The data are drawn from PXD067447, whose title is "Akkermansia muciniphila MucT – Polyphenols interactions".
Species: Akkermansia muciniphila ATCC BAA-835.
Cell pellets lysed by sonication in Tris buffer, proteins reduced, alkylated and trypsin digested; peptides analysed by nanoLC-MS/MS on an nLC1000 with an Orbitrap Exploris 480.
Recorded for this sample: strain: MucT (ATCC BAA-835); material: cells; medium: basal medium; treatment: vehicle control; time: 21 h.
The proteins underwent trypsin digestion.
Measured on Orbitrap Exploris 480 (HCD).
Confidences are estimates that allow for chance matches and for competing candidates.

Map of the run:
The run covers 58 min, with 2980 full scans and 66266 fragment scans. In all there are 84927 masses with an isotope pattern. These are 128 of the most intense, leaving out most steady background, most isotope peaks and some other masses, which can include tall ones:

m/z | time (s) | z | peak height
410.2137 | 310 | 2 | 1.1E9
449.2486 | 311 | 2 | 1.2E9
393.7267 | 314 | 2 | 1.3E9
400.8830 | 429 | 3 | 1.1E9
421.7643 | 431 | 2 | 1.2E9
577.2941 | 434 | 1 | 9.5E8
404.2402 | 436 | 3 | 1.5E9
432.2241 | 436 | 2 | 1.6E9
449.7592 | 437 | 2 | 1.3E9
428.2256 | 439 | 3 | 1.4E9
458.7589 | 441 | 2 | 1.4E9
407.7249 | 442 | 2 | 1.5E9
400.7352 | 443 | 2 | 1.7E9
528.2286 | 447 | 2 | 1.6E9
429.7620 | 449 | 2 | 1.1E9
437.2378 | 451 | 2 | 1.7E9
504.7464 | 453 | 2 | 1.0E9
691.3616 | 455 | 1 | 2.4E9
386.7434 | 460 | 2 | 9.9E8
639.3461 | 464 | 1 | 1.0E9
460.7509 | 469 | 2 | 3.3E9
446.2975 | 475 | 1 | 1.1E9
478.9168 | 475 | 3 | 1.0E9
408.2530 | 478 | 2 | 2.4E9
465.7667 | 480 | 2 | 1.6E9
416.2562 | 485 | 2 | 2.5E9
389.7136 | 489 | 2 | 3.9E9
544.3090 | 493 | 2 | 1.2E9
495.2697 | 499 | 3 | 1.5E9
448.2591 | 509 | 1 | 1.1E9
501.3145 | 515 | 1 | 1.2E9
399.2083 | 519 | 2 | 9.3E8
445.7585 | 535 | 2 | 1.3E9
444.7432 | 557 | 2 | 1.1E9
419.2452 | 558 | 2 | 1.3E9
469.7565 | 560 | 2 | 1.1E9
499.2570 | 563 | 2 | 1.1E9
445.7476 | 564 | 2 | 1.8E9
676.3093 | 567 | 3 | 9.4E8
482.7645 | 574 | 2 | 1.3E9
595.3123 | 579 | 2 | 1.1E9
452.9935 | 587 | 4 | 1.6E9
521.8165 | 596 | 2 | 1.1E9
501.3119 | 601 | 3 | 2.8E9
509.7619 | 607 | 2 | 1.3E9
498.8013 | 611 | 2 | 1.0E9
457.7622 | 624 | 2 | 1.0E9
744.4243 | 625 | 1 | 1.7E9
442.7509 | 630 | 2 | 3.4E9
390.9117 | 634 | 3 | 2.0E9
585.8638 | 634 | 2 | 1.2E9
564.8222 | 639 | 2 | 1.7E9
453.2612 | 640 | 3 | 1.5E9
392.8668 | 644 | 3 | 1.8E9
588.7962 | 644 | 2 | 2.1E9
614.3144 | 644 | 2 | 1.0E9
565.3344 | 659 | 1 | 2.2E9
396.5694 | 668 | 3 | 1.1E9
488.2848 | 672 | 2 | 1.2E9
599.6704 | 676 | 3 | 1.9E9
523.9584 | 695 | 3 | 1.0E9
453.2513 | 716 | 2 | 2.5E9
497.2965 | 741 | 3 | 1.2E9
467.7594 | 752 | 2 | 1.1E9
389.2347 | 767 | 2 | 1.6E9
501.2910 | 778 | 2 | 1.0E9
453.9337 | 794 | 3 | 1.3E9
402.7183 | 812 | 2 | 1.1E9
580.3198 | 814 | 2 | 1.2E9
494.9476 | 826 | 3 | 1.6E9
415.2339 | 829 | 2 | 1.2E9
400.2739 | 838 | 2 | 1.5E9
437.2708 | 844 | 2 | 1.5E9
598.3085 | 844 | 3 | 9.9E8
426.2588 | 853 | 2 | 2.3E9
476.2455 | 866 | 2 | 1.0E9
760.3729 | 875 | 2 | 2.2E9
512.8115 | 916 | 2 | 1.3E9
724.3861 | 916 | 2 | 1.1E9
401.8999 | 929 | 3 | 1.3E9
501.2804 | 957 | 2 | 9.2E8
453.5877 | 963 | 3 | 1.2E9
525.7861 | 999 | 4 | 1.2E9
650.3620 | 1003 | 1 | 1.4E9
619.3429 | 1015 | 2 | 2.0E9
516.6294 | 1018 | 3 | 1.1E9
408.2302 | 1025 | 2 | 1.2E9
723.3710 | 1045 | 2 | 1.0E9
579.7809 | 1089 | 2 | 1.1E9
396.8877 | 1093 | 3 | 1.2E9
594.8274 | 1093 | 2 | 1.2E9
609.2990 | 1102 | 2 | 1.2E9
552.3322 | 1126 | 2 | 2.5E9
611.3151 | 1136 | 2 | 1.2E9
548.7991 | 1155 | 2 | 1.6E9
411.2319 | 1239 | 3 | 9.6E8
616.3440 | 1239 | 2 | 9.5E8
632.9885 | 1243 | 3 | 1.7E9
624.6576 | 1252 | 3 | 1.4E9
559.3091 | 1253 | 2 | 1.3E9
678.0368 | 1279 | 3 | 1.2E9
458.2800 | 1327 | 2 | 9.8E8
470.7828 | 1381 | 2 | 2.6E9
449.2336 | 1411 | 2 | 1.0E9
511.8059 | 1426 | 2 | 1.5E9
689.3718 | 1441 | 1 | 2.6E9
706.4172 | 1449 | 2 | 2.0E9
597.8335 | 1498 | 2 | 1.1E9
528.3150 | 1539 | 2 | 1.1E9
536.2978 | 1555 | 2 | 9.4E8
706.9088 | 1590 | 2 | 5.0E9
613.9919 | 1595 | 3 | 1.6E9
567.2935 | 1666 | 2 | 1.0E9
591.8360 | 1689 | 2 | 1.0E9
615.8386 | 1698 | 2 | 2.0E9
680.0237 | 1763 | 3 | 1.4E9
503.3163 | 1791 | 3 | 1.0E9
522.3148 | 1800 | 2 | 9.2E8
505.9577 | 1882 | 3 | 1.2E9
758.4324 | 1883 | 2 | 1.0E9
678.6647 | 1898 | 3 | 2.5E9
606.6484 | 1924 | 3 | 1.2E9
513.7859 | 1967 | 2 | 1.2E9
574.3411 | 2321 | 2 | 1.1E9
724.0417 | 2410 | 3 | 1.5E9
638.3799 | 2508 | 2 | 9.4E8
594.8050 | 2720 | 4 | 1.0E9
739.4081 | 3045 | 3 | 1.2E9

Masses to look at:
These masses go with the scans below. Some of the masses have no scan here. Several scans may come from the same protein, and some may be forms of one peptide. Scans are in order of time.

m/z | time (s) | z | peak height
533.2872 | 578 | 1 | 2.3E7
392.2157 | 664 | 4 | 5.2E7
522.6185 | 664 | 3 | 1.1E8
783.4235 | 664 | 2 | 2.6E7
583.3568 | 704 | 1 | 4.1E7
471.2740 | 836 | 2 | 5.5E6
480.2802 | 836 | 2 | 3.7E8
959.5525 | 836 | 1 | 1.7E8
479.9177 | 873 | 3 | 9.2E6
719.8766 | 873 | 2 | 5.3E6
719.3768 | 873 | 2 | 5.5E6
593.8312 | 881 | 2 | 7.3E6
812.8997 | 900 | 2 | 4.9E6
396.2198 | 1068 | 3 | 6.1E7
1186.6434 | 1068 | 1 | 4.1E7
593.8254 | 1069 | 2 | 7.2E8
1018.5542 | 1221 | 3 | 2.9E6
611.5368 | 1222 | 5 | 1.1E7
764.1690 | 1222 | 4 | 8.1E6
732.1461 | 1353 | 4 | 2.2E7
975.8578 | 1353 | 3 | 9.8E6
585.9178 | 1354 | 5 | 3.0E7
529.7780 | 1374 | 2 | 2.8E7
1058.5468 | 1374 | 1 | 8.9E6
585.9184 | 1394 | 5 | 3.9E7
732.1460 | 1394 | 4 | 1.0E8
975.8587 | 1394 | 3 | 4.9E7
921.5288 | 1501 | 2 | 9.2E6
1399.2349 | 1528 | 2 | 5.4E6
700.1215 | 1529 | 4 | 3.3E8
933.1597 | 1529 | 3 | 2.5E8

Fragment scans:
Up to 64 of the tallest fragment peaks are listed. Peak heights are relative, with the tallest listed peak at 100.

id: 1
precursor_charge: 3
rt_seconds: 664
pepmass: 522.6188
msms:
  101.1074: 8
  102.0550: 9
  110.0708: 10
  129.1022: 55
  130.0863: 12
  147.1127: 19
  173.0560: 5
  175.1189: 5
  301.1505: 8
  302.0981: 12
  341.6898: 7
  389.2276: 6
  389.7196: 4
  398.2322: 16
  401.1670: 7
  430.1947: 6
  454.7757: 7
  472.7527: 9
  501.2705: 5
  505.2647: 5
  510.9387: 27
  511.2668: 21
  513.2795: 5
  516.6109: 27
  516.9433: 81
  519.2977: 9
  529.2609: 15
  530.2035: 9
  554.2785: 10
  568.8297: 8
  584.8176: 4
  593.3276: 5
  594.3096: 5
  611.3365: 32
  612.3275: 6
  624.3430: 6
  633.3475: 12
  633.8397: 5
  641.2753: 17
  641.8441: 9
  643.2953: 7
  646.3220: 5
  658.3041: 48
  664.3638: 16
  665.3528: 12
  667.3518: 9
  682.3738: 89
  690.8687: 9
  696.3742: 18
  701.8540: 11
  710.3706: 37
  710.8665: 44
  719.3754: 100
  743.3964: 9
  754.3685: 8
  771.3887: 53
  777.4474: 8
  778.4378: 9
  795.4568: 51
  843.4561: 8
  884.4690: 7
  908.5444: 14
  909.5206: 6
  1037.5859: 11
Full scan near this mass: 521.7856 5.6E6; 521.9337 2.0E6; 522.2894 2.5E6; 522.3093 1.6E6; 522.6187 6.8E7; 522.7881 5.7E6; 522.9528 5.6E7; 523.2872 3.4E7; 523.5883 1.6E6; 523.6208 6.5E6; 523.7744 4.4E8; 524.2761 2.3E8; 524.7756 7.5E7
Marked peaks: 719.3754: y13²⁺, 682.3738: y6, 516.9433: prec-NH3³⁺, 129.1022: y1-H2O, 771.3887: b7, 795.4568: y7, 658.3041: b6, 710.8665: y13-NH3²⁺, 710.3706: b13²⁺, 611.3365: y5, 516.6109: prec-H2O³⁺, 147.1127: y1, 641.2753: b6-NH3, 398.2322: y7²⁺, 529.2609: b5, 908.5444: y8, 130.0863: y1-NH3, 665.3528: y6-NH3, 302.0981: int(GDE), 633.3475: y11²⁺, 701.8540: b13-NH3²⁺, 1037.5859: y9, 110.0708: imm(H), 519.2977: y9²⁺, 690.8687: y12²⁺, 778.4378: y7-NH3, 641.8441: b12²⁺, 102.0550: imm(E), 743.3964: a7, 568.8297: y10²⁺, 301.1505: b3, 101.1074: a1, 754.3685: b7-NH3, 401.1670: int(GDEV), 341.6898: y6²⁺, 884.4690: b8, 454.7757: y8²⁺, 430.1947: b4, 624.3430: y11-H2O²⁺, 173.0560: int(GD), 594.3096: y5-NH3, 584.8176: b11²⁺, 389.7196: y7-NH3²⁺
Possible sequences:
1. KGDEVEIIAGRNHK (confidence 99%)
Source protein: Large ribosomal subunit protein uL24 (rplX, B2UQM2)

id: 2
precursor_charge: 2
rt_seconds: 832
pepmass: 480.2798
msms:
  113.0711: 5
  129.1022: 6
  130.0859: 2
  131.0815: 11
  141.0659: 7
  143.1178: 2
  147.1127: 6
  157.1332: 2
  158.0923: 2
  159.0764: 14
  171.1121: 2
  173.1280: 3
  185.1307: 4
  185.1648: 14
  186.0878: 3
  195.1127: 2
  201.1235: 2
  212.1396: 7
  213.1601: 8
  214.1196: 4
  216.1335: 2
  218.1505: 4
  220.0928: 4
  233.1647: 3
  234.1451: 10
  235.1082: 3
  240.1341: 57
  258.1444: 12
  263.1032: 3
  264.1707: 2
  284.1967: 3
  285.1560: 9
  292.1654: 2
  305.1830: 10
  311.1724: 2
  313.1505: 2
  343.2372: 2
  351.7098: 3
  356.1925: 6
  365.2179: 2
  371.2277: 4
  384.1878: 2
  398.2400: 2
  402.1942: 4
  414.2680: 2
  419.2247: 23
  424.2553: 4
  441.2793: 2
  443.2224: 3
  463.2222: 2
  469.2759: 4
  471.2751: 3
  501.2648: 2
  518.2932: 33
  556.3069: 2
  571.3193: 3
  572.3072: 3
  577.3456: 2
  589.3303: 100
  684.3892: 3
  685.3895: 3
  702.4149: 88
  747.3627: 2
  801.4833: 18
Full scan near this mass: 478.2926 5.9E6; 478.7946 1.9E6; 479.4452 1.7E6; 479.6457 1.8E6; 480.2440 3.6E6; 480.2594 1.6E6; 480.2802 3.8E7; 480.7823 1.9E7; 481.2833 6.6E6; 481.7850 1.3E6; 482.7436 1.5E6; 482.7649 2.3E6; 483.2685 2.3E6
Marked peaks: 589.3303: y6, 702.4149: y7, 240.1341: b3-H2O, 518.2932: y5, 419.2247: y4, 801.4833: y8, 185.1648: int(VL-CO), 159.0764: b2, 258.1444: b3, 131.0815: a2, 234.1451: y2, 305.1830: y3, 285.1560: int(AVN), 213.1601: int(VL), 141.0659: b2-H2O, 147.1127: y1, 129.1022: y1-H2O, 356.1925: int(AVNA), 214.1196: int(VN), 424.2553: b5-H2O, 402.1942: y4-NH3, 371.2277: b4, 186.0878: int(NA), 173.1280: int(TV-CO), 571.3193: y6-H2O, 351.7098: y7²⁺, 572.3072: y6-NH3, 284.1967: int(VLA), 685.3895: y7-NH3, 471.2751: prec-H2O²⁺, 158.0923: int(NA-CO), 130.0859: y1-NH3, 501.2648: y5-NH3, 398.2400: int(LAVN), 201.1235: int(TV), 171.1121: int(AV), 143.1178: int(AV-CO), 216.1335: y2-H2O
Possible sequences:
1. GTVLAVNASK (confidence 99%)
Source protein: Large ribosomal subunit protein uL24 (rplX, B2UQM2)

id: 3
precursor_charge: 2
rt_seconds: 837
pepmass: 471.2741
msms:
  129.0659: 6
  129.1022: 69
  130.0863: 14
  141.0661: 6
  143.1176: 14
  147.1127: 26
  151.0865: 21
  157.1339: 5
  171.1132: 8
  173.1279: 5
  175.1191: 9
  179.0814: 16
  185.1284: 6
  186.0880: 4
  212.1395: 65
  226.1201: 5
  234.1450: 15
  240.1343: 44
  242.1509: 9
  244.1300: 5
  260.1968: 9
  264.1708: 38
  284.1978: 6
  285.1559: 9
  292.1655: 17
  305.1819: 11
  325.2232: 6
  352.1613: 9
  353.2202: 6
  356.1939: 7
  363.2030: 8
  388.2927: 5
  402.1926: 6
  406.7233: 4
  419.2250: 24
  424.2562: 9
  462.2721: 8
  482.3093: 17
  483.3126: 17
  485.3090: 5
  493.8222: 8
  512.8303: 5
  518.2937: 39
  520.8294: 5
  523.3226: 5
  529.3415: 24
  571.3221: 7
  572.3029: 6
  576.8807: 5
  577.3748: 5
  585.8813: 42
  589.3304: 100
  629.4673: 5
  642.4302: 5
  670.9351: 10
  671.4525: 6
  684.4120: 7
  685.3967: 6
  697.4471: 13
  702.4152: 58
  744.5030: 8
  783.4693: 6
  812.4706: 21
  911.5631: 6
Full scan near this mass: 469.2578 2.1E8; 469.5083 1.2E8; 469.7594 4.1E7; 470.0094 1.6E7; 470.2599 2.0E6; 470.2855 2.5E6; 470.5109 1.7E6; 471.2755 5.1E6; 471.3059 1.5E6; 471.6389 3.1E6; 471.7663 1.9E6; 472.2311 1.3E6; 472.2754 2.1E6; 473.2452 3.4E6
Against scan 2, this peptide measures about 18.01 Da lighter. The peaks in common include scan 2's y1, y2, y3, y4, y5, y6 and y7. Moved by the same mass: that scan's b2 to 141.0661, b3 to 240.1343, b4 to 353.2202.
Marked peaks: 589.3304: y6, 129.1022: y1-H2O, 212.1395: a3, 702.4152: y7, 240.1343: b3, 518.2937: y5, 147.1127: y1, 419.2250: y4, 234.1450: y2, 130.0863: y1-NH3, 143.1176: int(AV-CO), 305.1819: y3, 285.1559: int(AVN), 424.2562: b5, 171.1132: int(AV), 462.2721: prec-H2O²⁺, 356.1939: int(AVNA), 571.3221: y6-H2O, 353.2202: b4, 185.1284: int(LA), 141.0661: b2, 572.3029: y6-NH3, 284.1978: int(VLA), 325.2232: a4, 783.4693: y8-H2O, 523.3226: b6, 157.1339: int(LA-CO), 186.0880: int(NA)
Possible sequences:
1. GT[-18.0106]VLAVNASK (confidence 80%)
2. anything else (confidence 20%)
Source protein: Large ribosomal subunit protein uL24 (rplX, B2UQM2), if the peptide is right

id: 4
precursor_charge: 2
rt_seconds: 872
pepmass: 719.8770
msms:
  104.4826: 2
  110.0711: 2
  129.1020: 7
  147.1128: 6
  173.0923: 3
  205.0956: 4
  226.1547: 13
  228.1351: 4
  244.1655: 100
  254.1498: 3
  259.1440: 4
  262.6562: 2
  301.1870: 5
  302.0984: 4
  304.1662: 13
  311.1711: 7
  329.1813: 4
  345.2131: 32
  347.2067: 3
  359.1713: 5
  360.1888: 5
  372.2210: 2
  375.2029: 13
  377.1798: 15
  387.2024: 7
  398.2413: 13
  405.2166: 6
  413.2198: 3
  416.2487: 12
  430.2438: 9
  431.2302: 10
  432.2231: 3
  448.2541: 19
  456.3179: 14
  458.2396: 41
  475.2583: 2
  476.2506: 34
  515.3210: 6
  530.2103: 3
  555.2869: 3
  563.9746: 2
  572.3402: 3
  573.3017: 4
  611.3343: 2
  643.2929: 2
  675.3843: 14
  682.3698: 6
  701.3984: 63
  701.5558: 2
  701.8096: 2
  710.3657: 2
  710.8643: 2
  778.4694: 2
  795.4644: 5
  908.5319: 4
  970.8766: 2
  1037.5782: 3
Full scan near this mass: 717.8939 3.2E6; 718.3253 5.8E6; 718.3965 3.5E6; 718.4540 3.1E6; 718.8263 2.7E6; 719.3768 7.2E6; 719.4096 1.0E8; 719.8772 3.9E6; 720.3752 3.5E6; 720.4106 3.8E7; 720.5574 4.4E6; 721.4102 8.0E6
Marked peaks: 129.1020: y1-H2O, 147.1128: y1, 682.3698: y6, 795.4644: y7, 302.0984: b3, 908.5319: y8, 1037.5782: y9, 530.2103: b5, 110.0711: imm(H), 611.3343: y5, 710.8643: prec-NH3²⁺, 710.3657: prec-H2O²⁺, 643.2929: b6
Possible sequences:
1. GDEVEIIAGRNHK picked at isotope +1 (confidence 90%)
Source protein: Large ribosomal subunit protein uL24 (rplX, B2UQM2)

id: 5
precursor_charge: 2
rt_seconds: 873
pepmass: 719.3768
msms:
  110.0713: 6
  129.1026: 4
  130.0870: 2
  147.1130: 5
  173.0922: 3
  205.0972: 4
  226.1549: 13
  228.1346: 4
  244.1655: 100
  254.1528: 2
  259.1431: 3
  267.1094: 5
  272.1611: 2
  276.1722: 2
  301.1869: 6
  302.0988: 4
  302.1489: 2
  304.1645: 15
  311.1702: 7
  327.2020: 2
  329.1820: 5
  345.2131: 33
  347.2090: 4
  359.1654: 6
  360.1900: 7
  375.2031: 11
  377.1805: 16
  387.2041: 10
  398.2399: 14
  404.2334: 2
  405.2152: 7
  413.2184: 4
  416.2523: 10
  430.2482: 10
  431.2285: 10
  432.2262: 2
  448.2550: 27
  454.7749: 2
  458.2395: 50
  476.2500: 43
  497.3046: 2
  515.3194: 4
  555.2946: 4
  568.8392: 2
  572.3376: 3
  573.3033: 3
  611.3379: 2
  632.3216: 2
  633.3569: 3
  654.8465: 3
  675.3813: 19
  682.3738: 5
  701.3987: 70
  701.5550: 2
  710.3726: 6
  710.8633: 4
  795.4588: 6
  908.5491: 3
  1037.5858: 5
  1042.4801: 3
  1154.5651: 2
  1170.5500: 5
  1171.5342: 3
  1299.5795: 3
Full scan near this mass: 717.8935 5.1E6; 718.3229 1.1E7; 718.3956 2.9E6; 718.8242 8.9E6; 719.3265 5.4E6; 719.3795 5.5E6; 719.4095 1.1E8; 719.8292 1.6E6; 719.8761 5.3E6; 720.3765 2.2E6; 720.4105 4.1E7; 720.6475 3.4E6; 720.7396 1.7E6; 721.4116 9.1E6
Compared with scan 1, this peptide measures about 128.10 Da lighter. The peaks in common include that scan's y1, y5, y6, y7, y8, y8²⁺, y9 and y11²⁺. Moved by the same mass: that scan's b4 to 302.0988 (b3 here).
Marked peaks: 110.0713: imm(H), 710.3726: prec-H2O²⁺, 795.4588: y7, 682.3738: y6, 1037.5858: y9, 147.1130: y1, 302.0988: b3, 710.8633: prec-NH3²⁺, 129.1026: y1-H2O, 908.5491: y8, 633.3569: y11²⁺, 454.7749: y8²⁺, 611.3379: y5, 130.0870: y1-NH3
Possible sequences:
1. GDEVEIIAGRNHK (confidence 90%)
Source protein: Large ribosomal subunit protein uL24 (rplX, B2UQM2)

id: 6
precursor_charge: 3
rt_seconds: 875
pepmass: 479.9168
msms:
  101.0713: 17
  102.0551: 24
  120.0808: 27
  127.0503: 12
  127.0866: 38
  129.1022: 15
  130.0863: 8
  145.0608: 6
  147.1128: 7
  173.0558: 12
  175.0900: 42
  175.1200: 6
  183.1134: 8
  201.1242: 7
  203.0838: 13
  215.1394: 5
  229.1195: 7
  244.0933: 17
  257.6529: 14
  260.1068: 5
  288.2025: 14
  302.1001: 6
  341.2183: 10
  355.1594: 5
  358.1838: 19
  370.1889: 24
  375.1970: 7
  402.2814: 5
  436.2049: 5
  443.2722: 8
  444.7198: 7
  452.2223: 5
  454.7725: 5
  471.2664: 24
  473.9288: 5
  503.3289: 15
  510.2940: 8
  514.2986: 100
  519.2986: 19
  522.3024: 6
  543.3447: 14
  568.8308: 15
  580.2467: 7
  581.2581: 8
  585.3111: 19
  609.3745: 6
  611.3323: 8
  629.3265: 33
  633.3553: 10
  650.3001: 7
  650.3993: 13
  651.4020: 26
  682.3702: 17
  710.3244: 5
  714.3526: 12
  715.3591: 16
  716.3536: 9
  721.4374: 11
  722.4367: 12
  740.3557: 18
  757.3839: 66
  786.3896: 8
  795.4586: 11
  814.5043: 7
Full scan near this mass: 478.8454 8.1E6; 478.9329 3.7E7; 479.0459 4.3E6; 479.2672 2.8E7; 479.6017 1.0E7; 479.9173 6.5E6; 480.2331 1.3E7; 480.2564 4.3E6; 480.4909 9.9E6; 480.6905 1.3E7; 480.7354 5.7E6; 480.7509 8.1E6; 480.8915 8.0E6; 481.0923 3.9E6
Same neutral mass as scan 5, in a different charge state and at about the same time. Recurring here: that scan's b3, y1, y5, y6, y7, y8²⁺ and y11²⁺.
Marked peaks: 102.0551: imm(E), 519.2986: y9²⁺, 682.3702: y6, 568.8308: y10²⁺, 129.1022: y1-H2O, 173.0558: b2, 795.4586: y7, 633.3553: y11²⁺, 130.0863: y1-NH3, 611.3323: y5, 510.2940: y9-H2O²⁺, 147.1128: y1, 145.0608: a2, 302.1001: b3, 454.7725: y8²⁺
Possible sequences:
1. GDEVEIIAGRNHK (confidence 90%)
Source protein: Large ribosomal subunit protein uL24 (rplX, B2UQM2)
Probably co-isolated: RGSGINEAFTVRK/3 at m/z 478.93, with 358.1838: b4, 402.2814: y3, 471.2664: b5, 503.3289: y4, 585.3111: b6, 650.3993: y5, 714.3526: b7, 721.4374: y6

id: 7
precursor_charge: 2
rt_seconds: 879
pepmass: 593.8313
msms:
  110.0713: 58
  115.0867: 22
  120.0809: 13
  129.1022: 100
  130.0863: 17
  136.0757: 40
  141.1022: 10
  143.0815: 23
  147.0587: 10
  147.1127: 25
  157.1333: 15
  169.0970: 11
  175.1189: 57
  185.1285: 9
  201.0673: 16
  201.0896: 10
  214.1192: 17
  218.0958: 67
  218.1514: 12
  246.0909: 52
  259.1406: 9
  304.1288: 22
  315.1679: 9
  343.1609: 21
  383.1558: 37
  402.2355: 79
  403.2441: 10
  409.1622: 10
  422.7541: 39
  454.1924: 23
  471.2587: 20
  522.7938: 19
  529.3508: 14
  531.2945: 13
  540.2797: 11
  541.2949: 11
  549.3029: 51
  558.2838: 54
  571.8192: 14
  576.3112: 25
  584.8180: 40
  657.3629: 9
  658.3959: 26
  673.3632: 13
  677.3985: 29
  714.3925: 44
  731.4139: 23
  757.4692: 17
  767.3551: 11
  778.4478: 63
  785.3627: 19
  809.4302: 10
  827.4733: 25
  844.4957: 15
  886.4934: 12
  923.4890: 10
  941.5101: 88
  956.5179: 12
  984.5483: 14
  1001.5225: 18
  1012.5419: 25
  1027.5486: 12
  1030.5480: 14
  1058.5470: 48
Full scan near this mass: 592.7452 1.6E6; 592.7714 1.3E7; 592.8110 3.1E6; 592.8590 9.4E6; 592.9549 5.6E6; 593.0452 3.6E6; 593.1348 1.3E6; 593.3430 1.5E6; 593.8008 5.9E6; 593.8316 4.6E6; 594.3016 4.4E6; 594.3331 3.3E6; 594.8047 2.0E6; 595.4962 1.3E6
Marked peaks: 175.1189: y1, 1058.5470: y10, 584.8180: prec-H2O²⁺, 658.3959: y6, 1012.5419: b10, 1001.5225: y9, 757.4692: y7, 529.3508: y5, 886.4934: y8, 169.0970: b2-NH3
Possible sequences:
1. KGDEVEIIAGR (confidence 90%)
2. AAAELGTLRER (confidence 5%)
The evidence is split between these peptides.
Source protein: Large ribosomal subunit protein uL24 (rplX, B2UQM2)

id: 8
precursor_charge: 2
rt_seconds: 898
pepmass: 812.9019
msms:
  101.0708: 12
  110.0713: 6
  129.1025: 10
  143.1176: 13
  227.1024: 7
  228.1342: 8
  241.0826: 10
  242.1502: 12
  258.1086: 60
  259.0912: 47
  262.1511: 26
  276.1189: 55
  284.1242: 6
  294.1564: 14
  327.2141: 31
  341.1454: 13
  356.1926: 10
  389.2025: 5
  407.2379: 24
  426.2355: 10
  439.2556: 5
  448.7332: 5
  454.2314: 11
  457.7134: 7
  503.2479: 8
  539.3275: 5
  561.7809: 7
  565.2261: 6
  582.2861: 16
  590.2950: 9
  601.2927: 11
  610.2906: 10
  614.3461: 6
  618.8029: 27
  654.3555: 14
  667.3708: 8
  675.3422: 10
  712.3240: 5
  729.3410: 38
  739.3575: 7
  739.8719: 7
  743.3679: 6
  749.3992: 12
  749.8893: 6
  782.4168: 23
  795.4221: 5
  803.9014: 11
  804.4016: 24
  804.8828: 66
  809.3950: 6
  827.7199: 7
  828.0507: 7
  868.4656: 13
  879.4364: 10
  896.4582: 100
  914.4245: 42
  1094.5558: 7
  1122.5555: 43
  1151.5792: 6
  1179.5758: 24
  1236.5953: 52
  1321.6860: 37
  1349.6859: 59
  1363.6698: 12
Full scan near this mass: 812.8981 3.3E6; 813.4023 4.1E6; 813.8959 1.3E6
Marked peaks: 896.4582: b8, 258.1086: y2-H2O, 1349.6859: b13, 276.1189: y2, 1236.5953: b12, 259.0912: y2-NH3, 1122.5555: b10, 729.3410: y7, 1321.6860: a13, 327.2141: b3, 618.8029: b12²⁺, 407.2379: b4-NH3, 1179.5758: b11, 782.4168: b7, 582.2861: int(PEGGIQ), 654.3555: b6, 341.1454: int(NPE), 143.1176: a2, 868.4656: a8, 101.0708: imm(Q), 242.1502: int(IQ), 454.2314: int(PEGGI), 803.9014: prec-H2O²⁺, 675.3422: b13²⁺, 356.1926: int(GGIQ), 610.2906: b12-NH3²⁺, 879.4364: b8-NH3, 590.2950: b11²⁺, 503.2479: y5, 228.1342: int(GGI), 227.1024: int(PE), 561.7809: b10²⁺, 1094.5558: a10, 284.1242: int(PEG), 1151.5792: a11, 448.7332: b8²⁺, 389.2025: y3
Possible sequences:
1. AVRPTEQNPEGGIQE (confidence 99%)
Source protein: Large ribosomal subunit protein uL24 (rplX, B2UQM2)

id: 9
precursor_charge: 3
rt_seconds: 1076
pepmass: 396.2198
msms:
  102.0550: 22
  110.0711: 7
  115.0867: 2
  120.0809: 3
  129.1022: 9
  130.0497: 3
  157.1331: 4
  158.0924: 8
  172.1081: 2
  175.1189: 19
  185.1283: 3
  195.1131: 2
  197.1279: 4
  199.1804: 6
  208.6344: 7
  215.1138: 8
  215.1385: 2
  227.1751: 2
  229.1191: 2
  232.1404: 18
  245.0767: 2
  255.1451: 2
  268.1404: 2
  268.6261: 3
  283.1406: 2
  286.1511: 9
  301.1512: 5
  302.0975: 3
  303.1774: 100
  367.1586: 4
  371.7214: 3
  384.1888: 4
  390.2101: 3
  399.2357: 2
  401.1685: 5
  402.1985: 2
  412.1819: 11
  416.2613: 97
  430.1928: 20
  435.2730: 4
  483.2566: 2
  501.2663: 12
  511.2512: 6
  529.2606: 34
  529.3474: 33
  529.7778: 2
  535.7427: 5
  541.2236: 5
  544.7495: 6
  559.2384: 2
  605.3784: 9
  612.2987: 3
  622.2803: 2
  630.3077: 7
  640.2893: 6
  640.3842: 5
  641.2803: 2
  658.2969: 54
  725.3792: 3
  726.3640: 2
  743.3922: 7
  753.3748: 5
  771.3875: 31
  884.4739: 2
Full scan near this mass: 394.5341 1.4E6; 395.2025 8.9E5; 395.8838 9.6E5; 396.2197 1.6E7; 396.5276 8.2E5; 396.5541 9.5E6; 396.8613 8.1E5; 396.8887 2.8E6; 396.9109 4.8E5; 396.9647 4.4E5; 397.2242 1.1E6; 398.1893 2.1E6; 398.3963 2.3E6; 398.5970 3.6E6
Against scan 1, the neutral mass is about 379.20 Da lighter. Recurring here: scan 1's b3, b4, b5, b7 and b8. Shifted by that mass, divided by the ion's charge: scan 1's y5 to 232.1404 (y2 here), y6 to 303.1774 (y3 here), y7 to 416.2613 (y4 here), y7²⁺ to 208.6344 (y4²⁺ here), y8 to 529.3474 (y5 here).
Marked peaks: 303.1774: y3, 416.2613: y4, 529.2606: b5, 529.3474: y5, 771.3875: b7, 102.0550: imm(E), 430.1928: b4, 175.1189: y1, 232.1404: y2, 501.2663: y9²⁺, 412.1819: b4-H2O, 286.1511: y3-NH3, 215.1138: y2-NH3, 158.0924: y1-NH3, 208.6344: y4²⁺, 743.3922: a7, 199.1804: int(II-CO), 640.2893: b6-H2O, 511.2512: b5-H2O, 301.1512: b3, 401.1685: int(GDEV), 753.3748: b7-H2O, 157.1331: int(IA-CO), 185.1283: int(IA), 302.0975: int(GDE), 529.7778: y10²⁺, 399.2357: y4-NH3, 245.0767: int(DE), 283.1406: b3-H2O, 229.1191: int(EV), 884.4739: b8, 641.2803: b6-NH3, 227.1751: int(II), 402.1985: a4
Possible sequences:
1. KGDEVEIIAGR (confidence 99%)
Source protein: Large ribosomal subunit protein uL24 (rplX, B2UQM2)

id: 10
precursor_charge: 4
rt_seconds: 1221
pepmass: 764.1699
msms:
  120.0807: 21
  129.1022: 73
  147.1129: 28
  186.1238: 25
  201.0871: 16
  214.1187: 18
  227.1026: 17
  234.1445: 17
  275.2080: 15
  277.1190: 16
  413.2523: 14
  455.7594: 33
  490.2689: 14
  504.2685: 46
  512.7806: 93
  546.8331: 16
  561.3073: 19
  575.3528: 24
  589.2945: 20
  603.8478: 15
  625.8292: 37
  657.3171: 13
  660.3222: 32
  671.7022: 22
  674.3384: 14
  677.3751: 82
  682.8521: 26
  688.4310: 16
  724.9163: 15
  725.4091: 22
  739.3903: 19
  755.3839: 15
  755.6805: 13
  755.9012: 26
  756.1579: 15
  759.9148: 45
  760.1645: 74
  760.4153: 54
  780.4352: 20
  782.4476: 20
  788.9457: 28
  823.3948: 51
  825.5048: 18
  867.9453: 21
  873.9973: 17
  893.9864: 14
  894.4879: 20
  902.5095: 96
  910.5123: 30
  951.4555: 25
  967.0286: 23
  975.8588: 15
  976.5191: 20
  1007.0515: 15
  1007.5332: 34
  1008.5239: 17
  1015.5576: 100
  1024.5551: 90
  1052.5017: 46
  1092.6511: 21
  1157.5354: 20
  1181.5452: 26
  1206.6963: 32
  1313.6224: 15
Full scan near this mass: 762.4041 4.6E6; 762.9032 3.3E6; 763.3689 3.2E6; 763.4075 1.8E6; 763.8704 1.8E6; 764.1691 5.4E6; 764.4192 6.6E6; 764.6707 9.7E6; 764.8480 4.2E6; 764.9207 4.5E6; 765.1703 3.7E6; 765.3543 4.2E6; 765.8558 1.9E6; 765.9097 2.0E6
Marked peaks: 1015.5576: y19²⁺, 902.5095: y17²⁺, 512.7806: b9²⁺, 1024.5551: b9, 677.3751: y19³⁺, 760.1645: prec-NH3⁴⁺ iso1, 129.1022: y1-H2O, 760.4153: prec-NH3⁴⁺ iso2, 504.2685: b9-NH3²⁺, 759.9148: prec-NH3⁴⁺, 625.8292: b11²⁺, 1007.5332: b9-NH3, 455.7594: b8²⁺, 1206.6963: y11, 910.5123: b8, 788.9457: y14²⁺, 147.1129: y1, 682.8521: b13²⁺, 186.1238: int(NV-CO), 575.3528: y5, 967.0286: y18²⁺, 867.9453: b16²⁺, 1092.6511: y10, 782.4476: b7, 780.4352: y14-NH3²⁺, 739.3903: b14²⁺, 561.3073: b10²⁺, 214.1187: int(NV), 873.9973: y16²⁺, 227.1026: int(PE), 688.4310: y6, 546.8331: y10²⁺, 275.2080: y2, 1007.0515: y19-NH3²⁺, 724.9163: y13²⁺, 603.8478: y11²⁺, 975.8588: y27³⁺, 413.2523: y7²⁺, 674.3384: b13-NH3²⁺
Possible sequences:
1. KAVRPTEQNPEGGIQEINGPIHISNVKK (confidence 99%)
Source protein: Large ribosomal subunit protein uL24 (rplX, B2UQM2)

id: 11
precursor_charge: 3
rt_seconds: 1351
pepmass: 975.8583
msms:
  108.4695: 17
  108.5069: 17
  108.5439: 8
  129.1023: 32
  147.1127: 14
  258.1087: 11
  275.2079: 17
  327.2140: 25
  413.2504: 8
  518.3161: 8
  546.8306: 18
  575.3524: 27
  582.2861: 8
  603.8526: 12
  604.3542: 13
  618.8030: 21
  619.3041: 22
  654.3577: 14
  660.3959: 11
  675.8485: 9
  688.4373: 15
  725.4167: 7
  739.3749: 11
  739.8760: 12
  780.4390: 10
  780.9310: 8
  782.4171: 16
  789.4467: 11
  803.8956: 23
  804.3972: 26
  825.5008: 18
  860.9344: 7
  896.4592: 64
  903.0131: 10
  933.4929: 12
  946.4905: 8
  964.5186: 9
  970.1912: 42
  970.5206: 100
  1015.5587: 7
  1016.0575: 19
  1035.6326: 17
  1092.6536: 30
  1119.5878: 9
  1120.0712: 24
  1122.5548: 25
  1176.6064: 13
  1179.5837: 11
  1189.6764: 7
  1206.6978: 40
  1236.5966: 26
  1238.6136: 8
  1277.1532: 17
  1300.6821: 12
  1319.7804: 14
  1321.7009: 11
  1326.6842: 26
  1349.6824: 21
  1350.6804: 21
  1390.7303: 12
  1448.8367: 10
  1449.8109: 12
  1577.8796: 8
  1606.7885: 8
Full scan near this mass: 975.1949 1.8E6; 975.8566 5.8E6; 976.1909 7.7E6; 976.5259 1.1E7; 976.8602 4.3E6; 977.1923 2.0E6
Compared with scan 10, the neutral mass is about 128.10 Da lighter. Shared peaks include scan 10's y5, y6, y7²⁺, y10, y10²⁺, y11, y11²⁺ and y19²⁺. Moved by the same mass, divided by the ion's charge: that scan's b7 to 654.3577 (b6 here), b8 to 782.4171 (b7 here), b9 to 896.4592 (b8 here), b13²⁺ to 618.8030 (b12²⁺ here), b16²⁺ to 803.8956 (b15²⁺ here).
Marked peaks: 970.5206: prec-NH3³⁺ iso1, 896.4592: b8, 970.1912: prec-NH3³⁺, 1206.6978: y11, 129.1023: y1-H2O, 1092.6536: y10, 575.3524: y5, 1236.5966: b12, 804.3972: b15²⁺ iso1, 327.2140: b3, 1122.5548: b10, 803.8956: b15²⁺, 619.3041: b12²⁺ iso1, 618.8030: b12²⁺, 1350.6804: b13 iso1, 1349.6824: b13, 546.8306: y10²⁺, 825.5008: y7, 275.2079: y2, 1035.6326: y9, 782.4171: b7, 688.4373: y6, 147.1127: y1, 654.3577: b6, 1319.7804: y12, 604.3542: y11²⁺ iso1, 739.8760: b14²⁺ iso1, 603.8526: y11²⁺, 258.1087: int(EQ), 660.3959: y12²⁺, 1179.5837: b11, 739.3749: b14²⁺, 1448.8367: y13, 780.4390: y14-NH3²⁺, 518.3161: y9²⁺, 413.2504: y7²⁺, 582.2861: int(PEGGIQ), 1606.7885: b15, 1015.5587: y19²⁺, 1189.6764: y11-NH3
Possible sequences:
1. AVRPTEQNPEGGIQEINGPIHISNVKK (confidence 99%)
Source protein: Large ribosomal subunit protein uL24 (rplX, B2UQM2)

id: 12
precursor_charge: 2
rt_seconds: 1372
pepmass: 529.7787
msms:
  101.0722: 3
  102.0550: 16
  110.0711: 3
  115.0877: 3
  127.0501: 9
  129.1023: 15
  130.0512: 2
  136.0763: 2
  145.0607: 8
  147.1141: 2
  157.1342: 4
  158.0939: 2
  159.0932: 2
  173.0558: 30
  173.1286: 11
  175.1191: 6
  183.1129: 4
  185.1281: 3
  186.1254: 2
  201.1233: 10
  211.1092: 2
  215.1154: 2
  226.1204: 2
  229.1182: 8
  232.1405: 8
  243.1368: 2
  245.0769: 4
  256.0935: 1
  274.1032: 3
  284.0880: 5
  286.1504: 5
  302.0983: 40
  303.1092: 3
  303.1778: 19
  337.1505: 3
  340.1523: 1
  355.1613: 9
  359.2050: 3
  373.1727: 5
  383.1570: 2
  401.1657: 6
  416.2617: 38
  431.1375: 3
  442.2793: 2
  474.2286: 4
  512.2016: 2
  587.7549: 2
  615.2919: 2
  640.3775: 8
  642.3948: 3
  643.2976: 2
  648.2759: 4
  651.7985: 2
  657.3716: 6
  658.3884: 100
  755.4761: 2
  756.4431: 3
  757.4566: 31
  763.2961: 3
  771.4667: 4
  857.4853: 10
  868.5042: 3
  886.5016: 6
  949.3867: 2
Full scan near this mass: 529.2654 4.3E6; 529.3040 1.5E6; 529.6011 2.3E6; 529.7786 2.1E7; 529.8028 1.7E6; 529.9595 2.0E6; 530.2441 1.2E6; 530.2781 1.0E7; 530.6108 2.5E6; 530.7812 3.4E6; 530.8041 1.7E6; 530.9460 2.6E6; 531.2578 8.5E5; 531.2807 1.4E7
Compared with scan 9, this peptide measures about 128.09 Da lighter. Recurring here: scan 9's y1, y2, y3 and y4. Moved by the same mass: that scan's b3 to 173.0558 (b2 here), b4 to 302.0983 (b3 here), b5 to 401.1657 (b4 here), b7 to 643.2976 (b6 here).
Marked peaks: 658.3884: y6, 302.0983: b3, 416.2617: y4, 757.4566: y7, 173.0558: b2, 303.1778: y3, 102.0550: imm(E), 201.1233: int(EV-CO), 232.1405: y2, 229.1182: int(EV), 145.0607: a2, 640.3775: y6-H2O, 175.1191: y1, 401.1657: b4, 886.5016: y8, 284.0880: b3-H2O, 373.1727: a4, 286.1504: y3-NH3, 245.0769: int(DE), 157.1342: int(IA-CO), 185.1281: int(IA), 274.1032: a3, 643.2976: b6, 383.1570: b4-H2O, 215.1154: y2-NH3, 158.0939: y1-NH3, 211.1092: int(EV-H2O), 512.2016: b5-H2O
Possible sequences:
1. GDEVEIIAGR (confidence 99%)
Source protein: Large ribosomal subunit protein uL24 (rplX, B2UQM2)

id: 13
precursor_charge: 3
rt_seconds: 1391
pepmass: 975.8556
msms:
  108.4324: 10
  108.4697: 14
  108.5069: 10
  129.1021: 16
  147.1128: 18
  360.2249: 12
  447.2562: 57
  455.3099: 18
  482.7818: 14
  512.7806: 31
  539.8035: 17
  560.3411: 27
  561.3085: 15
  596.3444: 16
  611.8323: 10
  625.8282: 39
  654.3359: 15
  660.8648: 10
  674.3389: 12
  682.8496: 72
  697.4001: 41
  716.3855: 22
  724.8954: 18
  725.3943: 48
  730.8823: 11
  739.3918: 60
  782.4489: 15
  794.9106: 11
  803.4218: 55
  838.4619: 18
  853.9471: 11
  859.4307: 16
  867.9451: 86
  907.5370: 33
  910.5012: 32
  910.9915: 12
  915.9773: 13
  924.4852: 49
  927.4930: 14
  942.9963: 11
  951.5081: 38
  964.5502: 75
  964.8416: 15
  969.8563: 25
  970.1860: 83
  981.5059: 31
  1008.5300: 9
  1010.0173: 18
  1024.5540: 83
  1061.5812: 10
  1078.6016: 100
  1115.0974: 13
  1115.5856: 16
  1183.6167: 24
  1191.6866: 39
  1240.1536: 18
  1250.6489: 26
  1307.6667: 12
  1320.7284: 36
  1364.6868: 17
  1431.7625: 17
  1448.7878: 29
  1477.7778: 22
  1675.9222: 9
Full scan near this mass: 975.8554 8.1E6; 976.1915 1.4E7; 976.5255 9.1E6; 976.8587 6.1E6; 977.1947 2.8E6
Against scan 10, the neutral mass is about 128.11 Da lighter. Shared peaks include that scan's b9, b9²⁺, b10²⁺, b11²⁺, b13²⁺, b14²⁺, b16²⁺ and y1. Shifted by that mass, divided by the ion's charge: scan 10's y5 to 447.2562 (y4 here), y10 to 964.5502 (y9 here), y10²⁺ to 482.7818 (y9²⁺ here), y11 to 1078.6016 (y10 here), y11²⁺ to 539.8035 (y10²⁺ here).
Marked peaks: 1078.6016: y10, 867.9451: b16²⁺, 970.1860: prec-NH3³⁺, 1024.5540: b9, 964.5502: y9, 682.8496: b13²⁺, 739.3918: b14²⁺, 447.2562: y4, 803.4218: b15²⁺, 924.4852: b17²⁺, 697.4001: y6, 625.8282: b11²⁺, 1191.6866: y11, 951.5081: y18²⁺, 1320.7284: y12, 907.5370: y8, 512.7806: b9²⁺, 981.5059: b18²⁺, 1448.7878: y13, 560.3411: y5, 1250.6489: b11, 969.8563: prec-H2O³⁺, 1183.6167: b22²⁺, 1477.7778: b14, 716.3855: y13-NH3²⁺, 455.3099: b4, 147.1128: y1, 724.8954: y13²⁺, 1240.1536: b23²⁺, 1010.0173: b19²⁺, 838.4619: y16²⁺, 1431.7625: y13-NH3, 539.8035: y10²⁺, 1364.6868: b13, 129.1021: y1-H2O, 859.4307: b16-NH3²⁺, 596.3444: y11²⁺, 654.3359: b12²⁺, 782.4489: b7, 561.3085: b10²⁺, 482.7818: y9²⁺, 915.9773: b17-NH3²⁺, 360.2249: y3, 674.3389: b13-NH3²⁺, 1307.6667: b12, 794.9106: b15-NH3²⁺, 730.8823: b14-NH3²⁺, 942.9963: y18-NH3²⁺, 1061.5812: y10-NH3, 660.8648: y12²⁺, 1675.9222: y16, 1008.5300: y19²⁺
Possible sequences:
1. KAVRPTEQNPEGGIQEINGPIHISNVK (confidence 99%)
Source protein: Large ribosomal subunit protein uL24 (rplX, B2UQM2)

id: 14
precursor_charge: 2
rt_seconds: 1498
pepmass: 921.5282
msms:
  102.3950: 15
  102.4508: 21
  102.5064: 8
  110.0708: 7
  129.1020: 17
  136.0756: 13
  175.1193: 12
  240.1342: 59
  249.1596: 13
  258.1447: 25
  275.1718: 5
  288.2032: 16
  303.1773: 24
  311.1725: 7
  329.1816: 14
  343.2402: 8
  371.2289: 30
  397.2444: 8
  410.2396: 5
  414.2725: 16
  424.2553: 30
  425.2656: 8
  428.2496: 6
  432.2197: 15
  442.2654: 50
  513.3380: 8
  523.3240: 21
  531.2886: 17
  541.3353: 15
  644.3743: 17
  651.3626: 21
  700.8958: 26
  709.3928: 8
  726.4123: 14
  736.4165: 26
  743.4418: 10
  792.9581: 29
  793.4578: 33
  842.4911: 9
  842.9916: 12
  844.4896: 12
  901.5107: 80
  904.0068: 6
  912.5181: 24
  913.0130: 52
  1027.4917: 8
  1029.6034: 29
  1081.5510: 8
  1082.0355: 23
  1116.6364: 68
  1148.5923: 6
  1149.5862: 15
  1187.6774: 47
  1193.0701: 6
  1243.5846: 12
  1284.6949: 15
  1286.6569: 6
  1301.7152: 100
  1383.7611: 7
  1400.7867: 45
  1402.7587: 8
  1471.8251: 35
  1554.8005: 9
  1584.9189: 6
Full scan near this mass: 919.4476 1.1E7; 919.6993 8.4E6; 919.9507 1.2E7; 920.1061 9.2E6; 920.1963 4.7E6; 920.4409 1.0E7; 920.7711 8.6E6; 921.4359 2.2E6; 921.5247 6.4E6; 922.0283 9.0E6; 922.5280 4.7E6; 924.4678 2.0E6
Relative to scan 2, the neutral mass is about 882.50 Da heavier. The peaks in common include that scan's b3 and b4. Moved by the same mass: scan 2's y1 to 1029.6034 (y10 here), y2 to 1116.6364 (y11 here), y3 to 1187.6774 (y12 here), y4 to 1301.7152 (y13 here), y5 to 1400.7867 (y14 here).
Marked peaks: 1301.7152: y13, 901.5107: y9, 1116.6364: y11, 240.1342: b3-H2O, 913.0130: prec-NH3²⁺, 442.2654: b5, 1187.6774: y12, 1400.7867: y14, 1471.8251: y15, 793.4578: y16²⁺ iso1, 424.2553: b5-H2O, 371.2289: b4, 1029.6034: y10, 792.9581: y16²⁺, 700.8958: y14²⁺, 736.4165: y15²⁺, 258.1447: b3, 303.1773: y3, 912.5181: prec-H2O²⁺, 523.3240: b6-H2O, 651.3626: y13²⁺, 644.3743: y6, 531.2886: y5, 414.2725: a5, 432.2197: y4, 541.3353: b6, 1284.6949: y13-NH3, 726.4123: b8, 175.1193: y1, 842.9916: y17²⁺ iso1, 844.4896: y8, 743.4418: y7, 842.4911: y17²⁺, 513.3380: a6, 709.3928: b8-NH3, 1383.7611: y14-NH3, 1584.9189: y16
Possible sequences:
1. GTVLAVNASKGTVIVEGAR (confidence 99%)
Source protein: Large ribosomal subunit protein uL24 (rplX, B2UQM2)

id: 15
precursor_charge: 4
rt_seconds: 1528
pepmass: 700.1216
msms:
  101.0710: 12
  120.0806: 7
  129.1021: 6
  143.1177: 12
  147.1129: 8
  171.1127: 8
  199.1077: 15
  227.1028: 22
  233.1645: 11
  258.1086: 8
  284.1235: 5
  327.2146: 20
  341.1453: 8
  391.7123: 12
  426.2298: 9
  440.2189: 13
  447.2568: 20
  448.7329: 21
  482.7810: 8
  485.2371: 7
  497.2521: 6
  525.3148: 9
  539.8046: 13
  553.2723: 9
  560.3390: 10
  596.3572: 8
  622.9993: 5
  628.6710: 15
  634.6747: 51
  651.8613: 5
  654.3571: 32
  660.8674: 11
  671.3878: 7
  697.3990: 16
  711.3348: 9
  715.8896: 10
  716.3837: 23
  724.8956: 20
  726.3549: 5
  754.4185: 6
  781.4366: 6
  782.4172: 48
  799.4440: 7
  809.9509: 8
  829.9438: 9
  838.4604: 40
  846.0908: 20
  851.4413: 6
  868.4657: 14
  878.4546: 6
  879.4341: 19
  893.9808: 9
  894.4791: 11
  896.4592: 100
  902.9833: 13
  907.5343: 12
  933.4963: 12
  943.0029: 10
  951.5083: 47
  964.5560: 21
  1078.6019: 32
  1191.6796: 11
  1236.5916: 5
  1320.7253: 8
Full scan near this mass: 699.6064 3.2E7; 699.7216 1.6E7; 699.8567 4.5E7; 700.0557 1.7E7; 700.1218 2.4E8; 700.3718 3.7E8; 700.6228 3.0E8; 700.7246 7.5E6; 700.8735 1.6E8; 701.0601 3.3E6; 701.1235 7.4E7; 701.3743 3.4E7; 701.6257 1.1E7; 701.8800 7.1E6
Compared with scan 13, the neutral mass is about 128.09 Da lighter. The peaks in common include scan 13's y10, y10²⁺, y11, y12, y12²⁺, y13²⁺, y16²⁺ and y18²⁺. Shifted by that mass, divided by the ion's charge: scan 13's b4 to 327.2146 (b3 here), b7 to 654.3571 (b6 here), b9 to 896.4592 (b8 here), b9²⁺ to 448.7329 (b8²⁺ here), b13 to 1236.5916 (b12 here).
Marked peaks: 896.4592: b8, 634.6747: y18³⁺, 782.4172: b7, 951.5083: y18²⁺, 838.4604: y16²⁺, 1078.6019: y10, 654.3571: b6, 716.3837: y13-NH3²⁺, 227.1028: int(PE), 964.5560: y9, 448.7329: b8²⁺, 327.2146: b3, 447.2568: y4, 724.8956: y13²⁺, 879.4341: b8-NH3, 697.3990: y6, 199.1077: int(PT), 868.4657: a8, 440.2189: b8-NH3²⁺, 902.9833: y17²⁺, 539.8046: y10²⁺, 101.0710: imm(Q), 143.1177: a2, 391.7123: b7²⁺, 907.5343: y8, 1191.6796: y11, 894.4791: y17-H2O²⁺ iso1, 660.8674: y12²⁺, 560.3390: y5, 715.8896: y13-H2O²⁺, 943.0029: y18-NH3²⁺, 829.9438: y16-NH3²⁺, 525.3148: b5, 893.9808: y17-H2O²⁺, 553.2723: b10-NH3²⁺, 258.1086: int(EQ), 1320.7253: y12, 482.7810: y9²⁺, 147.1129: y1, 341.1453: int(NPE), 171.1127: b2, 809.9509: y15²⁺, 485.2371: int(QEIN), 754.4185: a7, 878.4546: b8-H2O, 129.1021: y1-H2O, 781.4366: y14²⁺, 851.4413: b24³⁺, 284.1235: int(PEG), 1236.5916: b12, 651.8613: y12-H2O²⁺
Possible sequences:
1. AVRPTEQNPEGGIQEINGPIHISNVK (confidence 99%)
Source protein: Large ribosomal subunit protein uL24 (rplX, B2UQM2)

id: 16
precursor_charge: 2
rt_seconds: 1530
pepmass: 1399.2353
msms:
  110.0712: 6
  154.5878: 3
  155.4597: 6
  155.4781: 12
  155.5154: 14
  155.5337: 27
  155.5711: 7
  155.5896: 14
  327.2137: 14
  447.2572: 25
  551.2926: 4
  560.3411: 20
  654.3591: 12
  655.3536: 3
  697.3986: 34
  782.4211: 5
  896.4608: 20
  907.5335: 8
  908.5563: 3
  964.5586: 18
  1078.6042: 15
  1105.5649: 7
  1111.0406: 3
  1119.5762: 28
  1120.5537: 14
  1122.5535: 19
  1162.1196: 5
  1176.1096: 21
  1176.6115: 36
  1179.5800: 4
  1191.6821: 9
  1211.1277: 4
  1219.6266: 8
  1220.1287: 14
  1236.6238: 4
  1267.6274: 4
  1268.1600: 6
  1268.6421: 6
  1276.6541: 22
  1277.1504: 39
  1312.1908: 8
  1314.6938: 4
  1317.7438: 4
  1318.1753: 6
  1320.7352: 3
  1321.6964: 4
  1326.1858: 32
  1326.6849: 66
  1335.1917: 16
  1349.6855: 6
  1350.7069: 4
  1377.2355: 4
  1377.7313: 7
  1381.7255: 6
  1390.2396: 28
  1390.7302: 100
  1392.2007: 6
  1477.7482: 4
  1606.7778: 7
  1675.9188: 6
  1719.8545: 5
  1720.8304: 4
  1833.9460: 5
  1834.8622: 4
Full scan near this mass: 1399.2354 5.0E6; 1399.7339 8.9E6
The same neutral mass as scan 15, at another charge and at about the same time. The peaks in common include that scan's y4, y5, y6, y8, y9, y10, y11 and y12.
Marked peaks: 1390.7302: prec-NH3²⁺, 1326.6849: b25²⁺ iso1, 1277.1504: b24²⁺ iso1, 1176.6115: b22²⁺ iso1, 697.3986: y6, 1326.1858: b25²⁺, 1390.2396: prec-H2O²⁺, 1119.5762: b21²⁺, 447.2572: y4, 1276.6541: b24²⁺, 1176.1096: b22²⁺, 560.3411: y5, 896.4608: b8, 1122.5535: b10, 964.5586: y9, 1078.6042: y10, 1220.1287: b23²⁺ iso1, 327.2137: b3, 654.3591: b6, 1191.6821: y11, 1219.6266: b23²⁺, 907.5335: y8, 1606.7778: b15, 1349.6855: b13, 1675.9188: y16, 110.0712: imm(H), 782.4211: b7, 1719.8545: b16, 1321.6964: a13, 1477.7482: b14, 1179.5800: b11, 1211.1277: b23-NH3²⁺, 1267.6274: b24-H2O²⁺, 1320.7352: y12, 1111.0406: b21-NH3²⁺
Possible sequences:
1. AVRPTEQNPEGGIQEINGPIHISNVK (confidence 99%)
Source protein: Large ribosomal subunit protein uL24 (rplX, B2UQM2)

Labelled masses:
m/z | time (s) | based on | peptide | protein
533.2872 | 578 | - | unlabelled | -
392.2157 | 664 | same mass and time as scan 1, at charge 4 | KGDEVEIIAGRNHK | rplX
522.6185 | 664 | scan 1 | KGDEVEIIAGRNHK | rplX
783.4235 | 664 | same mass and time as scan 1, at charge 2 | KGDEVEIIAGRNHK | rplX
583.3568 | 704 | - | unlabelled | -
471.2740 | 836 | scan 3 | GT[-18.0106]VLAVNASK (uncertain) | rplX, if the peptide is right
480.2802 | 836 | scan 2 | GTVLAVNASK | rplX
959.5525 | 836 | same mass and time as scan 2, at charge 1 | GTVLAVNASK | rplX
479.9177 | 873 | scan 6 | GDEVEIIAGRNHK | rplX
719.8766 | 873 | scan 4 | GDEVEIIAGRNHK picked at isotope +1 | rplX
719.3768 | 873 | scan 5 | GDEVEIIAGRNHK | rplX
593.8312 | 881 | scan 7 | KGDEVEIIAGR | rplX
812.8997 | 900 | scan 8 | AVRPTEQNPEGGIQE | rplX
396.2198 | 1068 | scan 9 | KGDEVEIIAGR | rplX
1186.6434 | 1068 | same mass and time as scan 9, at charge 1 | KGDEVEIIAGR | rplX
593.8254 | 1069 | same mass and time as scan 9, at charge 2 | KGDEVEIIAGR | rplX
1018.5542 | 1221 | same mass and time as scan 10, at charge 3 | KAVRPTEQNPEGGIQEINGPIHISNVKK | rplX
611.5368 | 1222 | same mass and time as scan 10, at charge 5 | KAVRPTEQNPEGGIQEINGPIHISNVKK | rplX
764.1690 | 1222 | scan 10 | KAVRPTEQNPEGGIQEINGPIHISNVKK | rplX
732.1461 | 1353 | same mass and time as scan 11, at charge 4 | AVRPTEQNPEGGIQEINGPIHISNVKK | rplX
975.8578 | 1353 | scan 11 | AVRPTEQNPEGGIQEINGPIHISNVKK | rplX
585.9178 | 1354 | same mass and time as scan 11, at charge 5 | AVRPTEQNPEGGIQEINGPIHISNVKK | rplX
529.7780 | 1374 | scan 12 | GDEVEIIAGR | rplX
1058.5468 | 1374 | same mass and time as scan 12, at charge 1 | GDEVEIIAGR | rplX
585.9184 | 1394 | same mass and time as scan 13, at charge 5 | KAVRPTEQNPEGGIQEINGPIHISNVK | rplX
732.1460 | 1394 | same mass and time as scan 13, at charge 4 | KAVRPTEQNPEGGIQEINGPIHISNVK | rplX
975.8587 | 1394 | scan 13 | KAVRPTEQNPEGGIQEINGPIHISNVK | rplX
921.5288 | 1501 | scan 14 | GTVLAVNASKGTVIVEGAR | rplX
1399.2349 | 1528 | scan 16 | AVRPTEQNPEGGIQEINGPIHISNVK | rplX
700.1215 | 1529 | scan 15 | AVRPTEQNPEGGIQEINGPIHISNVK | rplX
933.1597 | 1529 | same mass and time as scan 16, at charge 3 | AVRPTEQNPEGGIQEINGPIHISNVK | rplX

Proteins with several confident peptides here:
- Scans 1, 2, 4, 5, 6, 7, 8, 9, 10, 11, 12, 13, 14, 15 and 16: 11 peptides of Large ribosomal subunit protein uL24 (rplX, B2UQM2). These scans cover residues 7-20, 24-42 and 46-73 of its 75 residues. Scan 3 may belong here too.